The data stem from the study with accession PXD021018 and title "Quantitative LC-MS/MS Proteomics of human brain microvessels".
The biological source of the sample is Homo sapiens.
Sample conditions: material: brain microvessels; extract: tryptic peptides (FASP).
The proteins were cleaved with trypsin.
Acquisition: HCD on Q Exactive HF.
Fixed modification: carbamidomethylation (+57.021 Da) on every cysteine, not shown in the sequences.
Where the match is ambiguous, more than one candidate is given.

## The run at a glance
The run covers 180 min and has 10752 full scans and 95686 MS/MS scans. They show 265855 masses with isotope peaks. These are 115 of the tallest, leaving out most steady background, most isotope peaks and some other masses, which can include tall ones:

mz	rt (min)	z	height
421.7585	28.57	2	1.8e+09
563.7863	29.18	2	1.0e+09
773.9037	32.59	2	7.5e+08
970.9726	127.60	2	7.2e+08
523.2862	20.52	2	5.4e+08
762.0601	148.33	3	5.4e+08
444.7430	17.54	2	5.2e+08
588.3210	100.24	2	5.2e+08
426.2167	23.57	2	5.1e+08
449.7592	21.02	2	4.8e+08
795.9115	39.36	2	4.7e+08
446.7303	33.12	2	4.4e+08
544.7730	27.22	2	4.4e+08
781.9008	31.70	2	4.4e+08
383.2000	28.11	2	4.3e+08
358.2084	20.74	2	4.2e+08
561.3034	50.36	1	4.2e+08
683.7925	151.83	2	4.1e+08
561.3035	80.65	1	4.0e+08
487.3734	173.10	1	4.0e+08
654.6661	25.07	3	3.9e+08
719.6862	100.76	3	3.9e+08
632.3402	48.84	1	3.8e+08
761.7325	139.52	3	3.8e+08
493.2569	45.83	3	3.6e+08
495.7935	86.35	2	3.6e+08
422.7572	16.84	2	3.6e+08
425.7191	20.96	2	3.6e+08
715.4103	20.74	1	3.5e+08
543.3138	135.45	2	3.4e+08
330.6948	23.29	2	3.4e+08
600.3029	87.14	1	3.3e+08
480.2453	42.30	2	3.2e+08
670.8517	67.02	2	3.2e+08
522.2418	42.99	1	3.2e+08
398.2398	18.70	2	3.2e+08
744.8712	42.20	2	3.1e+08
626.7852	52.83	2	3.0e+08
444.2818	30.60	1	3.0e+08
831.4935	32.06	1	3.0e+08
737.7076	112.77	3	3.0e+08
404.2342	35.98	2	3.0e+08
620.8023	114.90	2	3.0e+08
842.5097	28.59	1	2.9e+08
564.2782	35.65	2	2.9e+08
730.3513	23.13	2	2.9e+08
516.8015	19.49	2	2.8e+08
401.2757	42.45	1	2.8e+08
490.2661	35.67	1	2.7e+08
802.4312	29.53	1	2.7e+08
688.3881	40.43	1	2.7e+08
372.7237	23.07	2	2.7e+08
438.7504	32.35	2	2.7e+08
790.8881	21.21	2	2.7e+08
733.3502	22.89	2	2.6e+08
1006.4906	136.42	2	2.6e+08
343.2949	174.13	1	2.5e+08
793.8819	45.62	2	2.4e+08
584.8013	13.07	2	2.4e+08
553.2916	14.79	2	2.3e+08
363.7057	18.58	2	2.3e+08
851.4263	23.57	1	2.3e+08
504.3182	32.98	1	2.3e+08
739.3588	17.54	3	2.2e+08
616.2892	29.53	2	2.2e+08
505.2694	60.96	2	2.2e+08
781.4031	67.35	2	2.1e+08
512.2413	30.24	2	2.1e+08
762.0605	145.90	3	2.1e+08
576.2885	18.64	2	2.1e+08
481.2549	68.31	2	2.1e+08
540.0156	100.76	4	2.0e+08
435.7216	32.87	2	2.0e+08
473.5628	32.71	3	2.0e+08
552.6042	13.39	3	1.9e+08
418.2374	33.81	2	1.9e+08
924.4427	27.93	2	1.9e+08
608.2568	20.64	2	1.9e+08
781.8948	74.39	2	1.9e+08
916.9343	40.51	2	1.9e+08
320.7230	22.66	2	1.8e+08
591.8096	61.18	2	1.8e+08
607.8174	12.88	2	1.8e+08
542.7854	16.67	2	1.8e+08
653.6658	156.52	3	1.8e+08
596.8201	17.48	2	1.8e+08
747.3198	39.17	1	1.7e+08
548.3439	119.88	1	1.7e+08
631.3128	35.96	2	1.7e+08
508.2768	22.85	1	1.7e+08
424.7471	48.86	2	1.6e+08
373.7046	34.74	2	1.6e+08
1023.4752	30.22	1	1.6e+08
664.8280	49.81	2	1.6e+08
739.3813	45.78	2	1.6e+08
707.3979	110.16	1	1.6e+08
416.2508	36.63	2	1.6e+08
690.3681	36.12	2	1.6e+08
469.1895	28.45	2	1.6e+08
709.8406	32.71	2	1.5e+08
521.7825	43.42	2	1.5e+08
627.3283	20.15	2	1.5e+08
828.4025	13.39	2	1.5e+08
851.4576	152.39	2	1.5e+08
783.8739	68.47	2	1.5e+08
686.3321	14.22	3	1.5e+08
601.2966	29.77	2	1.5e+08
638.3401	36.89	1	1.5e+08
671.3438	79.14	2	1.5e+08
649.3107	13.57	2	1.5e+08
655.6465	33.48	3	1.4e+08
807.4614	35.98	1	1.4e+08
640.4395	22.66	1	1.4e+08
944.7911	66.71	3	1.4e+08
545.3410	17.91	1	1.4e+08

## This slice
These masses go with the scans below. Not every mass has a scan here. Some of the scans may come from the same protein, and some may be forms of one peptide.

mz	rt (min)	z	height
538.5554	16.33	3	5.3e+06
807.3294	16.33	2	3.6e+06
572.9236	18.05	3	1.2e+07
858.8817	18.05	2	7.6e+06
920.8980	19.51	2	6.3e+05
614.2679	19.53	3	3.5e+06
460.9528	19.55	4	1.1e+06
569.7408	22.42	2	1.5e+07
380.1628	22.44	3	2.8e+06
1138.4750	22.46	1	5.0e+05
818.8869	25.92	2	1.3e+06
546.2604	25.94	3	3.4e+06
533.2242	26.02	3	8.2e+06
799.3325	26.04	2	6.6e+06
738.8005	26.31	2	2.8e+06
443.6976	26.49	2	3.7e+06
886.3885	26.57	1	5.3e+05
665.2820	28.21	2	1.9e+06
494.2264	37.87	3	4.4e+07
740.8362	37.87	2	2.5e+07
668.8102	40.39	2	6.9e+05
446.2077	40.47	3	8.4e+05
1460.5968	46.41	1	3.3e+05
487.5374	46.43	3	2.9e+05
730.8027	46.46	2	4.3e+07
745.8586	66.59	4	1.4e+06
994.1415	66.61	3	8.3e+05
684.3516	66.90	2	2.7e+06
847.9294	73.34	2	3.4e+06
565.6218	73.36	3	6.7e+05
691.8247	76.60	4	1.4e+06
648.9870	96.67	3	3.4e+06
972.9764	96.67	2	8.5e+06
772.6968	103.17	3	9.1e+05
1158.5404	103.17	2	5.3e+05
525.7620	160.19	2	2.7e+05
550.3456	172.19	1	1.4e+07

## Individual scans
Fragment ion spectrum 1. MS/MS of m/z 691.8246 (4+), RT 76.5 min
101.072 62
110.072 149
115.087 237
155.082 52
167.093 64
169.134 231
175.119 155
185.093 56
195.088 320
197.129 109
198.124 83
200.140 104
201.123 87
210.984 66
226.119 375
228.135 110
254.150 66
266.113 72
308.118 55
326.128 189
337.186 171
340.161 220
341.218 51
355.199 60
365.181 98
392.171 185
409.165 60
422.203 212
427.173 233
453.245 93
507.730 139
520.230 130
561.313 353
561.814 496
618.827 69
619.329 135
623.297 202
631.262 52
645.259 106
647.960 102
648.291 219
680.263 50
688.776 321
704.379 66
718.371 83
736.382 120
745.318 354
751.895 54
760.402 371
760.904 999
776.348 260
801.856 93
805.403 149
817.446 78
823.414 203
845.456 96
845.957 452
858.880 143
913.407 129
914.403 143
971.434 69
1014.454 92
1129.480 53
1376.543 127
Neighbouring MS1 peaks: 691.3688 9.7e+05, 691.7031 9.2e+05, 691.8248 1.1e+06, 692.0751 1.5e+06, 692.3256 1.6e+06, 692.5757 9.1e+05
Explained peaks: 101.07 (immonium Q), 110.07 (immonium H), 167.09 (a2), 169.13 (internal PV-CO), 175.12 (y1), 185.09 (internal SP), 195.09 (b2), 197.13 (internal PV), 198.12 (internal PQ-CO), 200.14 (internal NL-CO), 201.12 (internal LS), 226.12 (internal PQ), 228.14 (internal NL), 308.12 (b3-H2O), 326.13 (b3), 340.16 (internal PQN), 341.22 (internal NLL), 392.17 (y3), 409.17 (b4-H2O), 427.17 (b4), 453.25 (internal PQNL), 507.73 (y8++), 520.23 (y4), 623.30 (b6), 631.26 (y5-NH3), 645.26 (y10++), 647.96 (y16+++), 648.29 (y5), 680.26 (y11-NH3++), 688.78 (y11++), 718.37 (b7-H2O), 736.38 (b7), 745.32 (y12++), 776.35 (y6), 801.86 (y13++), 805.40 (b8-H2O), 823.41 (b8), 858.88 (y14++), 913.41 (y7), 914.40 (y15-NH3++), 971.43 (y16++), 1014.45 (y8), 1129.48 (y9), 1376.54 (y11)
Sequence: GHMTPVLSPQNLLSCDTHQQQGCR (secure, 99%)

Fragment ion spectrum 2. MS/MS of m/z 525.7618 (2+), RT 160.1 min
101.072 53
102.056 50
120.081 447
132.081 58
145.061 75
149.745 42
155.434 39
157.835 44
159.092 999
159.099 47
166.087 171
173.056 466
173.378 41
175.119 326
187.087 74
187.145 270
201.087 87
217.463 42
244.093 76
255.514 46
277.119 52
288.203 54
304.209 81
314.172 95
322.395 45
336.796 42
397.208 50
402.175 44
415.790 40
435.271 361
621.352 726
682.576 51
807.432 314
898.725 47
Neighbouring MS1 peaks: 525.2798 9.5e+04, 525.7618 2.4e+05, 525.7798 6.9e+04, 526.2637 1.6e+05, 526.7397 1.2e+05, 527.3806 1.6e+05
Explained peaks: 120.08 (immonium F), 145.06 (a2), 159.09 (immonium W), 173.06 (b2), 175.12 (y1), 244.09 (b3), 288.20 (y2), 435.27 (y3), 621.35 (y4), 807.43 (y5)
Sequence: DGAWWFLR (secure, 99%)

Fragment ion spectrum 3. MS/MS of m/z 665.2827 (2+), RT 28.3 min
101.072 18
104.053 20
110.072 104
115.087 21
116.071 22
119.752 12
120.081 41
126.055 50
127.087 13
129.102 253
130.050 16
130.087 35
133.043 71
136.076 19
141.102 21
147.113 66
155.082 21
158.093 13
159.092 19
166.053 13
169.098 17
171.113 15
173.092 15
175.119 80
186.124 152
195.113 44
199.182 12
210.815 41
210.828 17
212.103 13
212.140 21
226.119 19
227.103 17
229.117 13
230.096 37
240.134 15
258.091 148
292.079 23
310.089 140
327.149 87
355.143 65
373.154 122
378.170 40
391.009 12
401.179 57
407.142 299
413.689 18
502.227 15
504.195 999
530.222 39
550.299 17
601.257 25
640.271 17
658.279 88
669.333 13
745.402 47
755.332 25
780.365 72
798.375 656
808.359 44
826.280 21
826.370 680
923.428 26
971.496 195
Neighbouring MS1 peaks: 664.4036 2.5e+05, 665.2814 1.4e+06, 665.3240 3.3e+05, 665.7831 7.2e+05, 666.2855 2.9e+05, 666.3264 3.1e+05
Explained peaks: 104.05 (immonium M), 127.09 (internal GP-CO), 133.04 (immonium C(cam)), 141.10 (internal PA-CO), 155.08 (internal GP), 169.10 (internal PA), 195.11 (internal PP), 226.12 (internal AGP), 230.10 (internal PC-CO), 258.09 (internal PC), 292.08 (y2-H2O), 310.09 (y2), 355.14 (internal PPC), 378.17 (b7++), 401.18 (b3), 407.14 (y3), 413.69 (b8++), 502.23 (b10-NH3++), 504.20 (y4), 530.22 (b4), 601.26 (b5), 640.27 (b6-H2O), 658.28 (b6), 755.33 (b7), 798.38 (a8), 808.36 (b8-H2O), 826.37 (b8), 923.43 (b9)
Sequence: ERDEAGPAPPCM (secure, 99%)

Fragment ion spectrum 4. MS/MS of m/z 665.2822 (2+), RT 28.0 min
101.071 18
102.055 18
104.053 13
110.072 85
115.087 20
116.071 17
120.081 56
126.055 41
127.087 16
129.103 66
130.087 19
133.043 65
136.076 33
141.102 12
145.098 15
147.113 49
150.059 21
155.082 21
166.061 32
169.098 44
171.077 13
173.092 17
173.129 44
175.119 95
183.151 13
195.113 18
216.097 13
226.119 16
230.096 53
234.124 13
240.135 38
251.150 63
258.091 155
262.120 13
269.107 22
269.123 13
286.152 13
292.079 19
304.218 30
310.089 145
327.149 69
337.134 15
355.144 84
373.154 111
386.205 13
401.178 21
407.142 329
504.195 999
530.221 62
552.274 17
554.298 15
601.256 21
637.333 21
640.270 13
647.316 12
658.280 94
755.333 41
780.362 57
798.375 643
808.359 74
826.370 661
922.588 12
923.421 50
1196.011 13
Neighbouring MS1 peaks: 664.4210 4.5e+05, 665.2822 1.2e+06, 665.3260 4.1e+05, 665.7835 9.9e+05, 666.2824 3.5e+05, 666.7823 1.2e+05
Same precursor as scan 3 and at about the same time. The peaks in common include scan 3's b5, b6, b7, b8, b9, y2, y3 and y4.
Explained peaks: 102.06 (a1), 104.05 (immonium M), 127.09 (internal GP-CO), 133.04 (immonium C(cam)), 141.10 (internal PA-CO), 150.06 (y1), 155.08 (internal GP), 169.10 (internal PA), 195.11 (internal PP), 226.12 (internal AGP), 230.10 (internal PC-CO), 258.09 (internal PC), 269.12 (b2-NH3), 286.15 (b2), 292.08 (y2-H2O), 310.09 (y2), 355.14 (internal PPC), 401.18 (b3), 407.14 (y3), 504.20 (y4), 530.22 (b4), 601.26 (b5), 640.27 (b6-H2O), 658.28 (b6), 755.33 (b7), 798.38 (a8), 808.36 (b8-H2O), 826.37 (b8), 923.42 (b9)
Sequence: ERDEAGPAPPCM (secure, 99%)

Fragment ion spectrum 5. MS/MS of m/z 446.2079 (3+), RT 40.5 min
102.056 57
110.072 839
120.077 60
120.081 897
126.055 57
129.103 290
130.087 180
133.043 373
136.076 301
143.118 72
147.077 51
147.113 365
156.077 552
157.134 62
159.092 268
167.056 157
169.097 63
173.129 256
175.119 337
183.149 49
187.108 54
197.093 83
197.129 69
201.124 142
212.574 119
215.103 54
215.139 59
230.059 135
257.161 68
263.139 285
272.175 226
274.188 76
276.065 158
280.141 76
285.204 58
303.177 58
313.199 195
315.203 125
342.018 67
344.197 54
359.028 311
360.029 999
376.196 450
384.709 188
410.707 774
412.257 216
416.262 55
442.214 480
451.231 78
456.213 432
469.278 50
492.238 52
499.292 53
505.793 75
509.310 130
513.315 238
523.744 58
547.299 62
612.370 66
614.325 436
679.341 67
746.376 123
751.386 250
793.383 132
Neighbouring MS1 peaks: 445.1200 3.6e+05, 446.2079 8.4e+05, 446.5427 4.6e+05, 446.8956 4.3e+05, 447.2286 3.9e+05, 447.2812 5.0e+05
Explained peaks: 110.07 (immonium H), 120.08 (immonium F), 133.04 (immonium C(cam)), 136.08 (immonium Y), 263.14 (y2), 285.20 (a3), 313.20 (b3), 376.20 (b7++), 456.21 (b8++), 614.33 (b6), 751.39 (b7)
Sequence: RGVVSDHCYPF (secure, 99%)

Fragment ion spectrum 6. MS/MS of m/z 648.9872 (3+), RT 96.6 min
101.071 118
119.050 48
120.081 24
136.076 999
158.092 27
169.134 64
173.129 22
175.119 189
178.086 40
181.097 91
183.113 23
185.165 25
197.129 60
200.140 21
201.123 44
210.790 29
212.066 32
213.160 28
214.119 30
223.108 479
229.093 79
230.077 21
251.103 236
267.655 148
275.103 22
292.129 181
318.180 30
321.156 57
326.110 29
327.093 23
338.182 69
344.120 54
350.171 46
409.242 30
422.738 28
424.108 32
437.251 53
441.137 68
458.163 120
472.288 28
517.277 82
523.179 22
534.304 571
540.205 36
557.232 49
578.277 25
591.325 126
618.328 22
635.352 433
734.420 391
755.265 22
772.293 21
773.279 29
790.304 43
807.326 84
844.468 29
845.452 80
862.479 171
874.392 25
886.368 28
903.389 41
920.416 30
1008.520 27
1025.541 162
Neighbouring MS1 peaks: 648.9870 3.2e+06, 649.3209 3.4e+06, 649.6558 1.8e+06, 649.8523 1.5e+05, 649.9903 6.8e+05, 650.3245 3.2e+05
Explained peaks: 101.07 (immonium Q), 136.08 (immonium Y), 158.09 (y1-NH3), 169.13 (internal PV-CO), 173.13 (internal VT-CO), 175.12 (y1), 183.11 (internal VT-H2O), 197.13 (internal PV), 201.12 (internal VT), 214.12 (internal VN), 223.11 (a2), 229.09 (internal NN), 230.08 (internal ND), 251.10 (b2), 267.66 (y4++), 292.13 (internal YQ), 318.18 (y5++), 321.16 (y2-NH3), 338.18 (y2), 344.12 (internal NND), 350.17 (b3), 422.74 (y7-H2O++), 437.25 (y3), 458.16 (internal NNND), 517.28 (y4-NH3), 534.30 (y4), 618.33 (y5-NH3), 635.35 (y5), 734.42 (y6), 790.30 (b7-NH3), 807.33 (b7), 844.47 (y7-H2O), 845.45 (y7-NH3), 862.48 (y7), 903.39 (b8-NH3), 920.42 (b8), 1008.52 (y8-NH3), 1025.54 (y8)
Sequence: SYVNNNDIYQVTPVYR (secure, 99%)

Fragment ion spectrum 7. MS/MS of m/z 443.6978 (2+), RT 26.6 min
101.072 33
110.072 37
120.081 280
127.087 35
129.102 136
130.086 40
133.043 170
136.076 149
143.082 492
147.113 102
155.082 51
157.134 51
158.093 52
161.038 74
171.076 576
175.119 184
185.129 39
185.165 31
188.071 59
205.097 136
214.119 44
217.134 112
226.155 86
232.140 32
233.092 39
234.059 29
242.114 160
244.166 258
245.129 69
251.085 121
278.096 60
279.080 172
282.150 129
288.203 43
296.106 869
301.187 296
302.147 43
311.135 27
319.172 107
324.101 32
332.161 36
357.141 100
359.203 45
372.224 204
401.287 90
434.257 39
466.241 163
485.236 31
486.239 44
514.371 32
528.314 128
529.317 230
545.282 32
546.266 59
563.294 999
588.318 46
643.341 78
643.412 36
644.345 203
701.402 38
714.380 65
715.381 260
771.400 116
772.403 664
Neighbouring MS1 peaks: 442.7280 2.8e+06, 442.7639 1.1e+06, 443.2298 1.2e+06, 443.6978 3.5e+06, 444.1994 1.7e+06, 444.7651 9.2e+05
Explained peaks: 120.08 (immonium F), 133.04 (a1), 136.08 (immonium Y), 158.09 (y1-NH3), 175.12 (y1), 232.14 (y2), 282.15 (y5++), 296.11 (a2), 302.15 (y3-NH3), 319.17 (y3), 324.10 (b2), 332.16 (internal PFS), 466.24 (y4), 545.28 (y5-H2O), 546.27 (y5-NH3), 563.29 (y5)
Sequence: CYPFSGR (secure, 99%)

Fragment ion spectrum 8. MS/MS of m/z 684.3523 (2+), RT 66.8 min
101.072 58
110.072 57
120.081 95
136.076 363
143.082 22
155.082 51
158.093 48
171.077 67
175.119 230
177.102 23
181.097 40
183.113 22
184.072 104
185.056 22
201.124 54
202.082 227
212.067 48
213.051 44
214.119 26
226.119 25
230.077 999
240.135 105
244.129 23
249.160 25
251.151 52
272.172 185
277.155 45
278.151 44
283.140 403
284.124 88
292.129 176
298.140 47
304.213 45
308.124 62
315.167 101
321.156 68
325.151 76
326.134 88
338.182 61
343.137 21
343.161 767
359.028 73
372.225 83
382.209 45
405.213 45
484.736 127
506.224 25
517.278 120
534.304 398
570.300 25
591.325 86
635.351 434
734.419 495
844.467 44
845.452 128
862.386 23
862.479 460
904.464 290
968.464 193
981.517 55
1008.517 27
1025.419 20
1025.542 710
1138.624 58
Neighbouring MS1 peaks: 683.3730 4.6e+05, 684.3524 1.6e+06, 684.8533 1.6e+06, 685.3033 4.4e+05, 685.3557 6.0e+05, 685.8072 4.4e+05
Compared with scan 6, the neutral mass is about 577.25 Da lighter. Recurring here: that scan's y1, y2, y4, y5, y6, y7 and y8. Shifted by that mass: that scan's b7 to 230.08 (b2 here), b8 to 343.16 (b3 here).
Explained peaks: 101.07 (immonium Q), 136.08 (immonium Y), 158.09 (y1-NH3), 175.12 (y1), 183.11 (internal VT-H2O), 201.12 (internal VT), 202.08 (a2), 212.07 (b2-H2O), 213.05 (b2-NH3), 230.08 (b2), 249.16 (internal IY-CO), 277.16 (internal IY), 292.13 (internal YQ), 315.17 (a3), 321.16 (y2-NH3), 325.15 (b3-H2O), 326.13 (b3-NH3), 338.18 (y2), 343.16 (b3), 405.21 (internal IYQ), 506.22 (b4), 517.28 (y4-NH3), 534.30 (y4), 635.35 (y5), 734.42 (y6), 844.47 (y7-H2O), 845.45 (y7-NH3), 862.48 (y7), 1008.52 (y8-NH3), 1025.54 (y8), 1138.62 (y9)
Sequence: NDIYQVTPVYR (secure, 99%)

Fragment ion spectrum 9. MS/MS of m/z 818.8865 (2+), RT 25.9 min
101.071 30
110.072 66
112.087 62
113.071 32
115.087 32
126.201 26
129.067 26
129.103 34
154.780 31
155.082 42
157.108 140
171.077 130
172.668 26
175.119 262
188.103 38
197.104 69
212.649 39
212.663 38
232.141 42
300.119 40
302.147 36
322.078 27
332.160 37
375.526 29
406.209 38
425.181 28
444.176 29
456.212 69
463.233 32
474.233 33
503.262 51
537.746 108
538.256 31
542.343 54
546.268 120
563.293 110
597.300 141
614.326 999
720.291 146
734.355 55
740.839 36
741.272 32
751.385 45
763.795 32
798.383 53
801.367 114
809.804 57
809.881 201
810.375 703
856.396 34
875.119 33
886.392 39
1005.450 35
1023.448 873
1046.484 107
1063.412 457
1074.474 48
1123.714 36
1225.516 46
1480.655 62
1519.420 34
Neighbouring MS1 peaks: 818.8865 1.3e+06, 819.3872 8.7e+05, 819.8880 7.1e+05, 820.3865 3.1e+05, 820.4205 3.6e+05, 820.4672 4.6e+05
Relative to scan 5, the neutral mass is about 300.16 Da heavier. Shared peaks include scan 5's b6, b7 and b8++. Shifted by that mass: that scan's y2 to 563.29 (y5 here).
Explained peaks: 110.07 (immonium H), 112.09 (immonium R-NH3), 157.11 (y1-H2O), 175.12 (y1), 197.10 (b2-NH3), 232.14 (y2), 302.15 (y3-NH3), 332.16 (internal PFS), 456.21 (b8++), 537.75 (b9++), 546.27 (y5-NH3), 563.29 (y5), 597.30 (b6-NH3), 614.33 (b6), 734.36 (b7-NH3), 740.84 (y13++), 751.39 (b7), 809.88 (prec-H2O++), 810.38 (prec-NH3++), 886.39 (y7), 1005.45 (y8-H2O), 1023.45 (y8), 1046.48 (a9), 1074.47 (b9), 1225.52 (y10), 1480.66 (y13)
Sequence: RGVVSDHCYPFSGR (secure, 99%)

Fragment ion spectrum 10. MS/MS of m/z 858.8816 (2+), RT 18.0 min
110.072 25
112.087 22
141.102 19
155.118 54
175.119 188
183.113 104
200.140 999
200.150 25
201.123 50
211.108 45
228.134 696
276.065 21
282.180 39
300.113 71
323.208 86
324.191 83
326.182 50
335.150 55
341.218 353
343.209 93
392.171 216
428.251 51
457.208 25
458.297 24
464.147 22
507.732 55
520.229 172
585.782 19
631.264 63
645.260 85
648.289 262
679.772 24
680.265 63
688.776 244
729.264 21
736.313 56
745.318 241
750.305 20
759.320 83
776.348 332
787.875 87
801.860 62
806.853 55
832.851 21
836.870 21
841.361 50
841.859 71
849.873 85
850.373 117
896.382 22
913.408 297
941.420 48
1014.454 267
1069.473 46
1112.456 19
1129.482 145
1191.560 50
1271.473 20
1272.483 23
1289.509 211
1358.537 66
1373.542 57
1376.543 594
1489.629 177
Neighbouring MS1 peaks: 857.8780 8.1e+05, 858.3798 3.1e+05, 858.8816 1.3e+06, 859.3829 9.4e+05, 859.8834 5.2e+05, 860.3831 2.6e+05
Relative to scan 1, the neutral mass is about 1047.52 Da lighter. Shared peaks include that scan's y8, y8++, y9, y10++, y11, y11++, y12++ and y13++.
Explained peaks: 110.07 (immonium H), 112.09 (immonium R-NH3), 175.12 (y1), 183.11 (internal LS-H2O), 200.14 (a2), 201.12 (internal LS), 211.11 (b2-NH3), 228.13 (b2), 276.07 (internal CD), 323.21 (b3-H2O), 324.19 (b3-NH3), 335.15 (y2), 341.22 (b3), 392.17 (y3), 428.25 (b4), 457.21 (y7++), 464.15 (internal SCDT), 507.73 (y8++), 520.23 (y4), 631.26 (y5-NH3), 645.26 (y10++), 648.29 (y5), 679.77 (y11-H2O++), 680.27 (y11-NH3++), 688.78 (y11++), 736.31 (y12-H2O++), 745.32 (y12++), 759.32 (y6-NH3), 776.35 (y6), 801.86 (y13++), 849.87 (prec-H2O++), 850.37 (prec-NH3++), 896.38 (y7-NH3), 913.41 (y7), 941.42 (b8), 1014.45 (y8), 1069.47 (b9), 1112.46 (y9-NH3), 1129.48 (y9), 1272.48 (y10-NH3), 1289.51 (y10), 1358.54 (y11-H2O), 1376.54 (y11), 1489.63 (y12)
Sequence: NLLSCDTHQQQGCR (secure, 99%)

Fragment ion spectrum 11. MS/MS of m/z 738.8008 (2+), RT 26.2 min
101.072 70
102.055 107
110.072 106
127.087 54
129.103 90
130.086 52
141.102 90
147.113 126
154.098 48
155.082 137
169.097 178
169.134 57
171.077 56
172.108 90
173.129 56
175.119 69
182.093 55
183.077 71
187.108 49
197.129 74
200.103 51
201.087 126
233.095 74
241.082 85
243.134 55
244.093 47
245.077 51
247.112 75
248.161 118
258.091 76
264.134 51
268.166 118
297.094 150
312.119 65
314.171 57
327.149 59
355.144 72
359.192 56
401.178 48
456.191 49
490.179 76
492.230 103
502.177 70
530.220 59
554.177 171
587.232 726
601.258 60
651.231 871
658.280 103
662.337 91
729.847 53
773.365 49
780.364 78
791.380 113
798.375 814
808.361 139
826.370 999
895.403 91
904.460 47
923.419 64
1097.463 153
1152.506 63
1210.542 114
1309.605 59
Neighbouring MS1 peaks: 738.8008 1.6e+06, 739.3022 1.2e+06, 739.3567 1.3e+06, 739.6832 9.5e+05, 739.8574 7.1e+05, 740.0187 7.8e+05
Compared with scan 3, this peptide measures about 147.04 Da heavier. The peaks in common include scan 3's b3, b4, b5, b6, b8 and b9. Shifted by that mass: that scan's y3 to 554.18 (y4 here), y4 to 651.23 (y5 here).
Explained peaks: 102.06 (a1), 233.10 (y2-CH4SO), 297.09 (y2), 355.14 (internal PPC), 401.18 (b3), 490.18 (y4-CH4SO), 502.18 (internal PPCM(ox)), 530.22 (b4), 554.18 (y4), 587.23 (y5-CH4SO), 601.26 (b5), 651.23 (y5), 658.28 (b6), 798.38 (a8), 808.36 (b8-H2O), 826.37 (b8), 923.42 (b9)
Sequence: ERDEAGPAPPCM(ox)M (favoured, 65%) or ERDEAGPAPPCMM(ox) (outside chance, 35%)

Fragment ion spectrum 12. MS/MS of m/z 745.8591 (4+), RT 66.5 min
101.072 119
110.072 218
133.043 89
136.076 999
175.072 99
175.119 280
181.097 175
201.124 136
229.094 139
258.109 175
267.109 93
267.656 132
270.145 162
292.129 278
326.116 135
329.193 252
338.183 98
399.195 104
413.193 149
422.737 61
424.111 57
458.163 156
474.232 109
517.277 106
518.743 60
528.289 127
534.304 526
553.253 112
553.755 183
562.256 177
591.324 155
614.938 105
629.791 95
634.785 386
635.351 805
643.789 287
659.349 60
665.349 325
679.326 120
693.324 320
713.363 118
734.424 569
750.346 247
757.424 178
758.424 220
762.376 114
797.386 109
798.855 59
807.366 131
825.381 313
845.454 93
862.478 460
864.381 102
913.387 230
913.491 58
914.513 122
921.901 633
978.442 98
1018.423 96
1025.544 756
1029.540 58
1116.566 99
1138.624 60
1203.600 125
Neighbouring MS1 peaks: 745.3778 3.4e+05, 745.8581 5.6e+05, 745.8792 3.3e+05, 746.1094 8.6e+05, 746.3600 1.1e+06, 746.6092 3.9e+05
Compared with scan 6, the neutral mass is about 1035.47 Da heavier. Recurring here: that scan's y1, y2, y4, y4++, y5, y6, y7 and y8.
Explained peaks: 101.07 (immonium Q), 110.07 (immonium H), 133.04 (immonium C(cam)), 136.08 (immonium Y), 175.12 (y1), 201.12 (internal VT), 229.09 (internal NN), 267.66 (y4++), 292.13 (internal YQ), 338.18 (y2), 413.19 (b7++), 422.74 (y7-H2O++), 458.16 (internal NNND), 517.28 (y4-NH3), 518.74 (b9++), 528.29 (b5), 534.30 (y4), 553.25 (b10-H2O++), 562.26 (b10++), 614.94 (b16+++), 634.79 (b11-H2O++), 635.35 (y5), 643.79 (b11++), 665.35 (b6), 693.32 (b12++), 734.42 (y6), 750.35 (b13++), 797.39 (a7), 798.86 (b14-NH3++), 807.37 (b14++), 825.38 (b7), 845.45 (y7-NH3), 862.48 (y7), 864.38 (b15++), 913.39 (b16-NH3++), 921.90 (b16++), 978.44 (b17++), 1025.54 (y8), 1138.62 (y9)
Sequence: RQATAHCPNSYVNNNDIYQVTPVYR (secure, 99%)

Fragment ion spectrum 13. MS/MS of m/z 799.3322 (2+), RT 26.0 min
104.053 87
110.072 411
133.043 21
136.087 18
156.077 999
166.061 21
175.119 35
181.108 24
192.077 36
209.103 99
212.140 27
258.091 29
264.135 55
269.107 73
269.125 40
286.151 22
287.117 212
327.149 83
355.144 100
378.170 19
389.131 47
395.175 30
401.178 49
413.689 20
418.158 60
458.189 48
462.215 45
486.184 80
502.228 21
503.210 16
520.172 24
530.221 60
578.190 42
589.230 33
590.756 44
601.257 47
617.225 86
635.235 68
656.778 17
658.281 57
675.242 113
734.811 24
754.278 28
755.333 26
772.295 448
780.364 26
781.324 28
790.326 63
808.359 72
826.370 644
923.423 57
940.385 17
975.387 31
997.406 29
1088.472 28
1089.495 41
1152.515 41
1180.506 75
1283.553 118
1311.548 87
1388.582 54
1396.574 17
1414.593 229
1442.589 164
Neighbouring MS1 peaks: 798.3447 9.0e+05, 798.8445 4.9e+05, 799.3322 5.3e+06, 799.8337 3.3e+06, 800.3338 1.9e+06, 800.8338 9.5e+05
Relative to scan 3, this peptide measures about 268.10 Da heavier. Shared peaks include that scan's b4, b5, b6, b7, b7++, b8, b8++ and b9. Shifted by that mass: that scan's y2 to 578.19 (y4 here), y3 to 675.24 (y5 here), y4 to 772.30 (y6 here).
Explained peaks: 104.05 (immonium M), 110.07 (immonium H), 133.04 (immonium C(cam)), 156.08 (y1), 258.09 (internal PC), 269.11 (y2-H2O), 269.13 (b2-NH3), 286.15 (b2), 287.12 (y2), 355.14 (internal PPC), 378.17 (b7++), 389.13 (internal PCM), 401.18 (b3), 413.69 (b8++), 418.16 (y3), 462.22 (b9++), 486.18 (internal PPCM), 502.23 (b10-NH3++), 520.17 (internal PCMM), 530.22 (b4), 578.19 (y4), 590.76 (b11++), 601.26 (b5), 617.23 (internal PPCMM), 658.28 (b6), 675.24 (y5), 734.81 (y13++), 755.33 (b7), 772.30 (y6), 790.33 (prec-H2O++), 808.36 (b8-H2O), 826.37 (b8), 923.42 (b9), 940.39 (y8), 997.41 (y9), 1152.52 (a11), 1180.51 (b11), 1283.55 (a12), 1311.55 (b12), 1414.59 (a13), 1442.59 (b13)
Sequence: ERDEAGPAPPCMMH (secure, 99%)

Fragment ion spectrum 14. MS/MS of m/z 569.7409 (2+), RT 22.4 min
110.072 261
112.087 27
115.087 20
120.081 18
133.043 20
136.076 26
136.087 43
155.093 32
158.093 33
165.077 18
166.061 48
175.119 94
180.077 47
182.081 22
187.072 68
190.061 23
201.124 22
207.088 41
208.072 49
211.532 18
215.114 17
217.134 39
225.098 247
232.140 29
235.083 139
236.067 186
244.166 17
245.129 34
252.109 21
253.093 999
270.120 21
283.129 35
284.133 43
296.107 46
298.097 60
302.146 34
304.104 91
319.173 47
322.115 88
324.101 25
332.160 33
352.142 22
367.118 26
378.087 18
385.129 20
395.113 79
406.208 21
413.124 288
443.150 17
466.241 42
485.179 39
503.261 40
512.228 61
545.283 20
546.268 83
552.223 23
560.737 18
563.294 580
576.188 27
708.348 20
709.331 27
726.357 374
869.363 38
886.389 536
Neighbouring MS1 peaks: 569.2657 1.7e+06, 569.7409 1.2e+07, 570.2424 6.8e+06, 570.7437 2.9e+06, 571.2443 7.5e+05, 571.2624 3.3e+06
Relative to scan 7, the neutral mass is about 252.09 Da heavier. Recurring here: scan 7's y1, y2, y3, y4 and y5. Moved by the same mass: scan 7's b2 to 576.19 (b4 here).
Explained peaks: 110.07 (immonium H), 112.09 (immonium R-NH3), 120.08 (immonium F), 133.04 (immonium C(cam)), 136.08 (immonium Y), 158.09 (y1-NH3), 175.12 (y1), 215.11 (y2-NH3), 217.13 (internal PF-CO), 225.10 (a2), 232.14 (y2), 235.08 (b2-H2O), 245.13 (internal PF), 253.09 (b2), 296.11 (internal CY-CO), 298.10 (internal HC), 302.15 (y3-NH3), 319.17 (y3), 324.10 (internal CY), 332.16 (internal PFS), 385.13 (a3), 395.11 (b3-H2O), 413.12 (b3), 466.24 (y4), 512.23 (y8++), 545.28 (y5-H2O), 546.27 (y5-NH3), 560.74 (prec-H2O++), 563.29 (y5), 576.19 (b4), 708.35 (y6-H2O), 709.33 (y6-NH3), 726.36 (y6), 869.36 (y7-NH3), 886.39 (y7)
Sequence: DHCYPFSGR (secure, 99%)

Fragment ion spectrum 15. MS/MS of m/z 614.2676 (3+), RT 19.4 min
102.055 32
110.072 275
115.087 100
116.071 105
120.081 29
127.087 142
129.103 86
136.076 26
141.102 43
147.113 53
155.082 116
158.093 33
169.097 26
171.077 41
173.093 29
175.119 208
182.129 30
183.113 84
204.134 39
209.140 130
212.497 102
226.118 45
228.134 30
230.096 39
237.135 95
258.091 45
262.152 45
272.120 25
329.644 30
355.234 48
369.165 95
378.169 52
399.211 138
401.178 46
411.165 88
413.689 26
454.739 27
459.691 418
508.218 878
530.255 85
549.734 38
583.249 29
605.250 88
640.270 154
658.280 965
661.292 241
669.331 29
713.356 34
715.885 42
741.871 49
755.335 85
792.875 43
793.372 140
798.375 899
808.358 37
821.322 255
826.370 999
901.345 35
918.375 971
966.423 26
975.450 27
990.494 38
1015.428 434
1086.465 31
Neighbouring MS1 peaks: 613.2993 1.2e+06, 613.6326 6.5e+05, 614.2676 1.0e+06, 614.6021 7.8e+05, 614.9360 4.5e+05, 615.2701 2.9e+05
Against scan 13, this peptide measures about 243.13 Da heavier. Shared peaks include that scan's b3, b6, b7, b7++, b8 and b8++. Moved by the same mass: that scan's y1 to 399.21 (y3 here), y2 to 530.26 (y4 here), y3 to 661.29 (y5 here), y4 to 821.32 (y6 here), y5 to 918.38 (y7 here).
Explained peaks: 102.06 (a1), 110.07 (immonium H), 127.09 (internal GP-CO), 141.10 (internal PA-CO), 155.08 (internal GP), 158.09 (y1-NH3), 169.10 (internal PA), 175.12 (y1), 226.12 (internal AGP), 230.10 (internal PC-CO), 258.09 (internal PC), 262.15 (y2), 329.64 (b6++), 369.17 (b7-H2O++), 378.17 (b7++), 399.21 (y3), 401.18 (b3), 411.17 (y6++), 413.69 (b8++), 459.69 (y7++), 508.22 (y8++), 530.26 (y4), 583.25 (b5-H2O), 640.27 (b6-H2O), 658.28 (b6), 661.29 (y5), 755.34 (b7), 798.38 (a8), 808.36 (b8-H2O), 821.32 (y6), 826.37 (b8), 901.35 (y7-NH3), 918.38 (y7), 1015.43 (y8), 1086.47 (y9)
Sequence: ERDEAGPAPPCMMHSR (secure, 99%)

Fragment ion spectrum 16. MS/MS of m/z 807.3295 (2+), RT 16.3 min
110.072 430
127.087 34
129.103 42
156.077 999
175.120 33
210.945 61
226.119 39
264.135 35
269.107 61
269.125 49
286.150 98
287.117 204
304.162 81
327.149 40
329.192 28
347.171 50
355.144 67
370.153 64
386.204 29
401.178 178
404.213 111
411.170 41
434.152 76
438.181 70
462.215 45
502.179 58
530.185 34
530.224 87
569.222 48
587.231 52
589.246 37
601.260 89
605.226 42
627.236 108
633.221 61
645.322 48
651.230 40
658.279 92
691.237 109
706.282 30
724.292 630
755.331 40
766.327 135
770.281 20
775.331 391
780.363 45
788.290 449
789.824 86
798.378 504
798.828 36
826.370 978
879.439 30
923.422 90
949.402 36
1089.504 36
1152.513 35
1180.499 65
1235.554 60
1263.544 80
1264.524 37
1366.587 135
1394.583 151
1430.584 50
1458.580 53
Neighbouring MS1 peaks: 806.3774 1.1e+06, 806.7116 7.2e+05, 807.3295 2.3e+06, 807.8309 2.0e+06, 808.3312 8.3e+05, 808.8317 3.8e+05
Compared with scan 13, the neutral mass is about 15.99 Da heavier. The peaks in common include scan 13's b6, b7, b8, b9, b9++, b11, y1 and y2. Shifted by that mass: scan 13's b13 to 1458.58, y3 to 434.15, y5 to 691.24, y6 to 788.29.
Explained peaks: 110.07 (immonium H), 156.08 (y1), 226.12 (internal AGP), 269.11 (y2-H2O), 269.13 (b2-NH3), 286.15 (b2), 287.12 (y2), 355.14 (internal PPC), 370.15 (y3-CH4SO), 401.18 (b3), 434.15 (y3), 462.22 (b9++), 502.18 (internal PPCM(ox)), 530.19 (y4-CH4SO), 530.22 (b4), 601.26 (b5), 627.24 (y5-CH4SO), 633.22 (internal PPCM(ox)M), 658.28 (b6), 691.24 (y5), 724.29 (y6-CH4SO), 755.33 (b7), 775.33 (prec-CH4SO++), 788.29 (y6), 798.38 (a8), 826.37 (b8), 923.42 (b9), 949.40 (y9-CH4SO), 1152.51 (a11), 1180.50 (b11), 1263.54 (b12-CH4SO), 1394.58 (b13-CH4SO), 1430.58 (a13), 1458.58 (b13)
Sequence: ERDEAGPAPPCM(ox)MH (secure, 98%)

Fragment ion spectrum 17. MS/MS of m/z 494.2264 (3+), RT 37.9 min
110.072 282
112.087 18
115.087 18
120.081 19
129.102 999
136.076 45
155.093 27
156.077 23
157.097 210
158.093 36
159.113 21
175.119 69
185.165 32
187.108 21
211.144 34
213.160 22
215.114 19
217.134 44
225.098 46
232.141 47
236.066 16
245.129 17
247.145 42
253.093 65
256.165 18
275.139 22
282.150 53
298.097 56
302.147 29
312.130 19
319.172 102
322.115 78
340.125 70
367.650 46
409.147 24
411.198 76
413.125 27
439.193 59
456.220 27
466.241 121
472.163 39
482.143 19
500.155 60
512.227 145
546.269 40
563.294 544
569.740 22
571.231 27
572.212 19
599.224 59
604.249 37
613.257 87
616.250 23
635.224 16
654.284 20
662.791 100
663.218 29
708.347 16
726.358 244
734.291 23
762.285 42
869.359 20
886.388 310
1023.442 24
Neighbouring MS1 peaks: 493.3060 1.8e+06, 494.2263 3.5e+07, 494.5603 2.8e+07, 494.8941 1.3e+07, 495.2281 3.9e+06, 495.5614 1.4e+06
Relative to scan 9, this peptide measures about 156.10 Da lighter. Recurring here: scan 9's y1, y2, y5, y7 and y8. Shifted by that mass, divided by the ion's charge: scan 9's y13++ to 662.79 (y11++ here).
Explained peaks: 110.07 (immonium H), 112.09 (immonium R-NH3), 120.08 (immonium F), 129.10 (a2), 136.08 (immonium Y), 157.10 (b2), 158.09 (y1-NH3), 159.11 (internal VS-CO), 175.12 (y1), 187.11 (internal VS), 215.11 (y2-NH3), 217.13 (internal PF-CO), 225.10 (internal DH-CO), 232.14 (y2), 245.13 (internal PF), 253.09 (internal DH), 256.17 (b3), 282.15 (y5++), 298.10 (internal HC), 302.15 (y3-NH3), 319.17 (y3), 322.12 (internal SDH-H2O), 340.13 (internal SDH), 413.13 (internal DHC), 439.19 (internal VSDH), 466.24 (y4), 500.16 (internal SDHC), 512.23 (y8++), 546.27 (y5-NH3), 563.29 (y5), 569.74 (y9++), 604.25 (y10-H2O++), 613.26 (y10++), 654.28 (y11-NH3++), 662.79 (y11++), 708.35 (y6-H2O), 726.36 (y6), 869.36 (y7-NH3), 886.39 (y7), 1023.44 (y8)
Sequence: GVVSDHCYPFSGR (secure, 99%)

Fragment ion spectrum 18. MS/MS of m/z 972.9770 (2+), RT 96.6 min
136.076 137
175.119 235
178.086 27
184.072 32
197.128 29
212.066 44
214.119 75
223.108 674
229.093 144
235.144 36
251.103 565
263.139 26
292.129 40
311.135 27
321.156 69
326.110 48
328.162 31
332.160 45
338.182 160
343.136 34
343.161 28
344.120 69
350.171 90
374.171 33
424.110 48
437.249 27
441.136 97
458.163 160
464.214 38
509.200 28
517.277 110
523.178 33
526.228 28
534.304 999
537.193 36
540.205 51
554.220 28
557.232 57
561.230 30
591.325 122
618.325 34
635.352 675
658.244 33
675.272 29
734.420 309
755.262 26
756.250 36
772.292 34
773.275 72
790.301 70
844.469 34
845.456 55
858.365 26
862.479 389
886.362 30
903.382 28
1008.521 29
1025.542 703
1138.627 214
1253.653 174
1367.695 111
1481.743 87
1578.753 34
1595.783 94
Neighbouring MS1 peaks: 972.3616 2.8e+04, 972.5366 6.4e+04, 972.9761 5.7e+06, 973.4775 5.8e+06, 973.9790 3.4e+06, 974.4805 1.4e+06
The same neutral mass as scan 6, at another charge and at about the same time. The peaks in common include scan 6's y1, y2, y3, y4, y5, y6, y7 and y8.
Explained peaks: 136.08 (immonium Y), 175.12 (y1), 197.13 (internal PV), 214.12 (internal VN), 223.11 (a2), 229.09 (internal NN), 235.14 (internal YV-CO), 251.10 (b2), 263.14 (internal YV), 292.13 (internal YQ), 321.16 (y2-NH3), 328.16 (internal VNN), 332.16 (b3-H2O), 338.18 (y2), 343.14 (internal NNN), 343.16 (internal NDI), 344.12 (internal NND), 350.17 (b3), 437.25 (y3), 458.16 (internal NNND), 464.21 (b4), 517.28 (y4-NH3), 534.30 (y4), 561.23 (b5-NH3), 618.33 (y5-NH3), 635.35 (y5), 675.27 (b6-NH3), 734.42 (y6), 790.30 (b7-NH3), 844.47 (y7-H2O), 845.46 (y7-NH3), 862.48 (y7), 903.38 (b8-NH3), 1008.52 (y8-NH3), 1025.54 (y8), 1138.63 (y9), 1253.65 (y10), 1367.70 (y11), 1481.74 (y12), 1578.75 (y13-NH3), 1595.78 (y13)
Sequence: SYVNNNDIYQVTPVYR (secure, 99%)

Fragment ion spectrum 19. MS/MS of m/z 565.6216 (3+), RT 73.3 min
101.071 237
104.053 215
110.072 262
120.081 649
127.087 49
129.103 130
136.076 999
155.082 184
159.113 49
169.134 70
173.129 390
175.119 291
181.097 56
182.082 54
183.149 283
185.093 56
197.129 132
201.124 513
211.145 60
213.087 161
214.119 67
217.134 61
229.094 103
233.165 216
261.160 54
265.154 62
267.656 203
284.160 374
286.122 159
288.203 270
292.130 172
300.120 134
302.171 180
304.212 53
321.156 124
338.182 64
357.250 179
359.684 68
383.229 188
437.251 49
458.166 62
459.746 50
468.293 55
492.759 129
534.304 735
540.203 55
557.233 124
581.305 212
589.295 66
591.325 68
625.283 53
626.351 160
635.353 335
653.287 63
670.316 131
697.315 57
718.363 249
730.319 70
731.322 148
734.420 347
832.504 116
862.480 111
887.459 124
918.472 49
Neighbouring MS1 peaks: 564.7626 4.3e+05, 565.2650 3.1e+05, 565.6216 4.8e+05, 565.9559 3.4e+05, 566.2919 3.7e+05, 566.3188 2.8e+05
Against scan 18, this peptide measures about 250.10 Da lighter. Recurring here: that scan's y1, y2, y3, y4, y5, y6 and y7. Moved by the same mass: that scan's b4 to 214.12 (b2 here).
Explained peaks: 101.07 (immonium Q), 136.08 (immonium Y), 175.12 (y1), 214.12 (b2), 267.66 (y4++), 321.16 (y2-NH3), 338.18 (y2), 437.25 (y3), 458.17 (internal NNND), 534.30 (y4), 540.20 (b5-NH3), 557.23 (b5), 635.35 (y5), 653.29 (b6-NH3), 670.32 (b6), 734.42 (y6), 862.48 (y7)
Sequence: VNNNDIYQVTPVYR (secure, 99%)

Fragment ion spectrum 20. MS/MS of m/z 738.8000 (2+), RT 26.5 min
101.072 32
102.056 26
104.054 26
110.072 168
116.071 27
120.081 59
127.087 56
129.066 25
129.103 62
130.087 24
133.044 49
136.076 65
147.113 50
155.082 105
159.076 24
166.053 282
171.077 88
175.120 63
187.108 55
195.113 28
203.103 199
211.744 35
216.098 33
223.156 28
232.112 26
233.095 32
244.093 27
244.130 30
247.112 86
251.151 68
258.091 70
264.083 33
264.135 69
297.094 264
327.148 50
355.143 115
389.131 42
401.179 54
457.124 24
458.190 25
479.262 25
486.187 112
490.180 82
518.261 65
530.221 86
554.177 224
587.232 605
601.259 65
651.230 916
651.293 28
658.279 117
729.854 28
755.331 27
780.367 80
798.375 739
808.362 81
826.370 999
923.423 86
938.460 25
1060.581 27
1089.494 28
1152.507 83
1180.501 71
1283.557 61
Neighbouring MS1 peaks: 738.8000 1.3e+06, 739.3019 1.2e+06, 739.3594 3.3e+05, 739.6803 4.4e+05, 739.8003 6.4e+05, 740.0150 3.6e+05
Compared with scan 16, this peptide measures about 137.06 Da lighter. Recurring here: scan 16's b3, b4, b5, b6, b7, b8, b9 and b11. Moved by the same mass: scan 16's y3 to 297.09 (y2 here), y5 to 554.18 (y4 here), y6 to 651.23 (y5 here).
Explained peaks: 101.07 (internal AG-CO), 102.06 (a1), 104.05 (immonium M), 127.09 (internal GP-CO), 129.07 (internal AG), 133.04 (immonium C(cam)), 155.08 (internal GP), 166.05 (y1), 195.11 (internal PP), 233.10 (y2-CH4SO), 258.09 (internal PC), 297.09 (y2), 355.14 (internal PPC), 389.13 (internal PCM), 401.18 (b3), 457.12 (y3), 486.19 (internal PPCM), 490.18 (y4-CH4SO), 530.22 (b4), 554.18 (y4), 587.23 (y5-CH4SO), 601.26 (b5), 651.23 (y5), 658.28 (b6), 755.33 (b7), 798.38 (a8), 808.36 (b8-H2O), 826.37 (b8), 923.42 (b9), 1152.51 (a11), 1180.50 (b11), 1283.56 (y12-CH4SO)
Sequence: ERDEAGPAPPCMM(ox) (secure, 98%)

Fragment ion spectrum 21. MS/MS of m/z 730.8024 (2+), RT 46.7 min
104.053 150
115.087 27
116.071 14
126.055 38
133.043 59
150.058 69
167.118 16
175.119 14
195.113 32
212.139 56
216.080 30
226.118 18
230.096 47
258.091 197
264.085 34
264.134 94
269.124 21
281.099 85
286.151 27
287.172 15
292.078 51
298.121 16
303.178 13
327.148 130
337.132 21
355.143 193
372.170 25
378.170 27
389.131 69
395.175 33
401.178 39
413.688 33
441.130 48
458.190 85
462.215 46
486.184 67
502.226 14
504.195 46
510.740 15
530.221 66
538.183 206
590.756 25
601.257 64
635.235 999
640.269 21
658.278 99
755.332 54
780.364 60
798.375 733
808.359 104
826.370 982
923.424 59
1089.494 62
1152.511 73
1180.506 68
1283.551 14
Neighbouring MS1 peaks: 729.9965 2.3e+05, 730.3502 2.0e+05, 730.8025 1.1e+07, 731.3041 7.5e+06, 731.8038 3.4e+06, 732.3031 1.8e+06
Relative to scan 20, the neutral mass is about 16.00 Da lighter. The peaks in common include that scan's b3, b4, b5, b6, b7, b8, b9 and b11. Shifted by that mass: that scan's y1 to 150.06, y2 to 281.10, y3 to 441.13, y4 to 538.18, y5 to 635.24.
Explained peaks: 104.05 (immonium M), 133.04 (immonium C(cam)), 150.06 (y1), 167.12 (internal PP-CO), 195.11 (internal PP), 226.12 (internal AGP), 230.10 (internal PC-CO), 258.09 (internal PC), 264.09 (internal CM-CO), 269.12 (b2-NH3), 281.10 (y2), 286.15 (b2), 292.08 (internal CM), 355.14 (internal PPC), 378.17 (b7++), 389.13 (internal PCM), 401.18 (b3), 413.69 (b8++), 441.13 (y3), 462.22 (b9++), 486.18 (internal PPCM), 502.23 (b10-NH3++), 510.74 (b10++), 530.22 (b4), 538.18 (y4), 590.76 (b11++), 601.26 (b5), 635.24 (y5), 640.27 (b6-H2O), 658.28 (b6), 755.33 (b7), 798.38 (a8), 808.36 (b8-H2O), 826.37 (b8), 923.42 (b9), 1152.51 (a11), 1180.51 (b11)
Sequence: ERDEAGPAPPCMM (secure, 99%)

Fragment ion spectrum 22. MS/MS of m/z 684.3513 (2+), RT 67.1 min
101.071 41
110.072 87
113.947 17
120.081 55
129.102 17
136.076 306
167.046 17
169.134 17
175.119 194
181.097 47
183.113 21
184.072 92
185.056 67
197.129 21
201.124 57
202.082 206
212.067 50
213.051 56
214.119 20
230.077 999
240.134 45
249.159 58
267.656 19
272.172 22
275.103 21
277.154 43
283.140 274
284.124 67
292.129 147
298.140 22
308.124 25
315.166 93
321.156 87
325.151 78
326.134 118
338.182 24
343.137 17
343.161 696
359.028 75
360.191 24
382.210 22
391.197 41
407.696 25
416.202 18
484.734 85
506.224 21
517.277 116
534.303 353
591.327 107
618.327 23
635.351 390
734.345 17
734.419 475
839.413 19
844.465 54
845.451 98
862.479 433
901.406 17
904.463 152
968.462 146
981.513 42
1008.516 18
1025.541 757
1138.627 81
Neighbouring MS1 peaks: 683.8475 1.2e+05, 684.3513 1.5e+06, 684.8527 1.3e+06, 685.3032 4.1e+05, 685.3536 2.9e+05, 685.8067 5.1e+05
The same precursor as scan 8 and at about the same time. The peaks in common include scan 8's y1, y2, y4, y5, y6, y7, y8 and y9.
Explained peaks: 101.07 (immonium Q), 136.08 (immonium Y), 169.13 (internal PV-CO), 175.12 (y1), 183.11 (internal VT-H2O), 197.13 (internal PV), 201.12 (internal VT), 202.08 (a2), 212.07 (b2-H2O), 213.05 (b2-NH3), 230.08 (b2), 249.16 (internal IY-CO), 277.15 (internal IY), 292.13 (internal YQ), 315.17 (a3), 321.16 (y2-NH3), 325.15 (b3-H2O), 326.13 (b3-NH3), 338.18 (y2), 343.16 (b3), 360.19 (internal PVY), 391.20 (internal YQV), 506.22 (b4), 517.28 (y4-NH3), 534.30 (y4), 618.33 (y5-NH3), 635.35 (y5), 734.42 (y6), 844.47 (y7-H2O), 845.45 (y7-NH3), 862.48 (y7), 1008.52 (y8-NH3), 1025.54 (y8), 1138.63 (y9)
Sequence: NDIYQVTPVYR (secure, 99%)

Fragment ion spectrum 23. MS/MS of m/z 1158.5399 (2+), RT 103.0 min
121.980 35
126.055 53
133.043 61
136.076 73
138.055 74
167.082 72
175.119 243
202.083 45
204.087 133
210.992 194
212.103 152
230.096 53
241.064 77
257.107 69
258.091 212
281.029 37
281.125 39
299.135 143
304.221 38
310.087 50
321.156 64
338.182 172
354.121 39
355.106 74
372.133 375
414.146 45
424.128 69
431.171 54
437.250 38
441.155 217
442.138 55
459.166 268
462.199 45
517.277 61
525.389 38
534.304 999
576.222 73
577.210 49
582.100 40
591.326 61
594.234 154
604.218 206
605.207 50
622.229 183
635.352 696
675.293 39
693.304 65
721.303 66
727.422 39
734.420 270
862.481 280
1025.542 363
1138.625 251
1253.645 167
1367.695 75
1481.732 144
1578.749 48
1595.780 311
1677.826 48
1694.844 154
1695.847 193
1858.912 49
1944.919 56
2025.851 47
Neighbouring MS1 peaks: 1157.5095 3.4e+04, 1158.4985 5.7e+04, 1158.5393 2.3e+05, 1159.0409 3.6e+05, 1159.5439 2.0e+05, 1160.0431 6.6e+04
Against scan 6, the neutral mass is about 371.13 Da heavier. Recurring here: scan 6's y1, y2, y3, y4, y5, y6, y7 and y8. Shifted by that mass: that scan's b2 to 622.23 (b5 here), b3 to 721.30 (b6 here).
Explained peaks: 133.04 (a1), 136.08 (immonium Y), 175.12 (y1), 202.08 (internal NS), 212.10 (internal PN), 230.10 (a2), 258.09 (b2), 281.13 (internal PNS-H2O), 299.14 (internal PNS), 321.16 (y2-NH3), 338.18 (y2), 354.12 (b3-H2O), 355.11 (b3-NH3), 372.13 (b3), 431.17 (a4), 437.25 (y3), 441.16 (b4-H2O), 442.14 (b4-NH3), 459.17 (b4), 462.20 (internal PNSY), 517.28 (y4-NH3), 534.30 (y4), 594.23 (a5), 604.22 (b5-H2O), 605.21 (b5-NH3), 622.23 (b5), 635.35 (y5), 693.30 (a6), 721.30 (b6), 734.42 (y6), 862.48 (y7), 1025.54 (y8), 1138.63 (y9), 1253.65 (y10), 1367.70 (y11), 1481.73 (y12), 1578.75 (y13-NH3), 1595.78 (y13), 1677.83 (y14-NH3), 1694.84 (y14), 1695.85 (y14 isotope)
Sequence: CPNSYVNNNDIYQVTPVYR (secure, 99%)

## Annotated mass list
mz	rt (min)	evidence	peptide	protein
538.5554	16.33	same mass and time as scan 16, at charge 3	ERDEAGPAPPCM(ox)MH	TINAGL1
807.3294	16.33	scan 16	ERDEAGPAPPCM(ox)MH	TINAGL1
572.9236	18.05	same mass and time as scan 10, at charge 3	NLLSCDTHQQQGCR	TINAGL1
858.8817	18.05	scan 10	NLLSCDTHQQQGCR	TINAGL1
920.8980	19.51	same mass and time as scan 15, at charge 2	ERDEAGPAPPCMMHSR	TINAGL1
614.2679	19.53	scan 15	ERDEAGPAPPCMMHSR	TINAGL1
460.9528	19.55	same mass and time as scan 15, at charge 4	ERDEAGPAPPCMMHSR	TINAGL1
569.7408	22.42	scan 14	DHCYPFSGR	TINAGL1
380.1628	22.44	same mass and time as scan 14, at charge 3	DHCYPFSGR	TINAGL1
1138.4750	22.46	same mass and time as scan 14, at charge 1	DHCYPFSGR	TINAGL1
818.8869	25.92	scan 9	RGVVSDHCYPFSGR	TINAGL1
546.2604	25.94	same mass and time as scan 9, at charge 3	RGVVSDHCYPFSGR	TINAGL1
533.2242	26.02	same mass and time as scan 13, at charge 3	ERDEAGPAPPCMMH	TINAGL1
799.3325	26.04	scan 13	ERDEAGPAPPCMMH	TINAGL1
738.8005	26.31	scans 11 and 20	ERDEAGPAPPCMM(ox)	TINAGL1
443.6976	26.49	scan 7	CYPFSGR	TINAGL1
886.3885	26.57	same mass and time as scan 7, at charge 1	CYPFSGR	TINAGL1
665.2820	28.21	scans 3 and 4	ERDEAGPAPPCM	TINAGL1
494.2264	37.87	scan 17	GVVSDHCYPFSGR	TINAGL1
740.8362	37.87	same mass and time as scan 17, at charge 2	GVVSDHCYPFSGR	TINAGL1
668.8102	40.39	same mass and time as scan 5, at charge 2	RGVVSDHCYPF	TINAGL1
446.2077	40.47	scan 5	RGVVSDHCYPF	TINAGL1
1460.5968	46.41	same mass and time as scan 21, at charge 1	ERDEAGPAPPCMM	TINAGL1
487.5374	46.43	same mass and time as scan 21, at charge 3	ERDEAGPAPPCMM	TINAGL1
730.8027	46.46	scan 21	ERDEAGPAPPCMM	TINAGL1
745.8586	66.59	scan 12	RQATAHCPNSYVNNNDIYQVTPVYR	TINAGL1
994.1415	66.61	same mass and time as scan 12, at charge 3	RQATAHCPNSYVNNNDIYQVTPVYR	TINAGL1
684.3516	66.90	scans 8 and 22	NDIYQVTPVYR	TINAGL1
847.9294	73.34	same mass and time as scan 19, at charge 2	VNNNDIYQVTPVYR	TINAGL1
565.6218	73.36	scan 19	VNNNDIYQVTPVYR	TINAGL1
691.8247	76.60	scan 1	GHMTPVLSPQNLLSCDTHQQQGCR	TINAGL1
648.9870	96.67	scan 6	SYVNNNDIYQVTPVYR	TINAGL1
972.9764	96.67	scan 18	SYVNNNDIYQVTPVYR	TINAGL1
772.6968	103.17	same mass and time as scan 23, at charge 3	CPNSYVNNNDIYQVTPVYR	TINAGL1
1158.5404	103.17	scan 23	CPNSYVNNNDIYQVTPVYR	TINAGL1
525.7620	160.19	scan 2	DGAWWFLR	TINAGL1
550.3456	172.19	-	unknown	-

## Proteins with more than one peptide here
- Scans 1, 2, 3, 4, 5, 6, 7, 8, 9, 10, 11, 12, 13, 14, 15, 16, 17, 18, 19, 20, 21, 22 and 23: 17 peptides of Tubulointerstitial nephritis antigen-like (TINAGL1, Q9GZM7). These scans cover residues 248-271, 276-283, 285-314 and 321-345 of its 467 residues.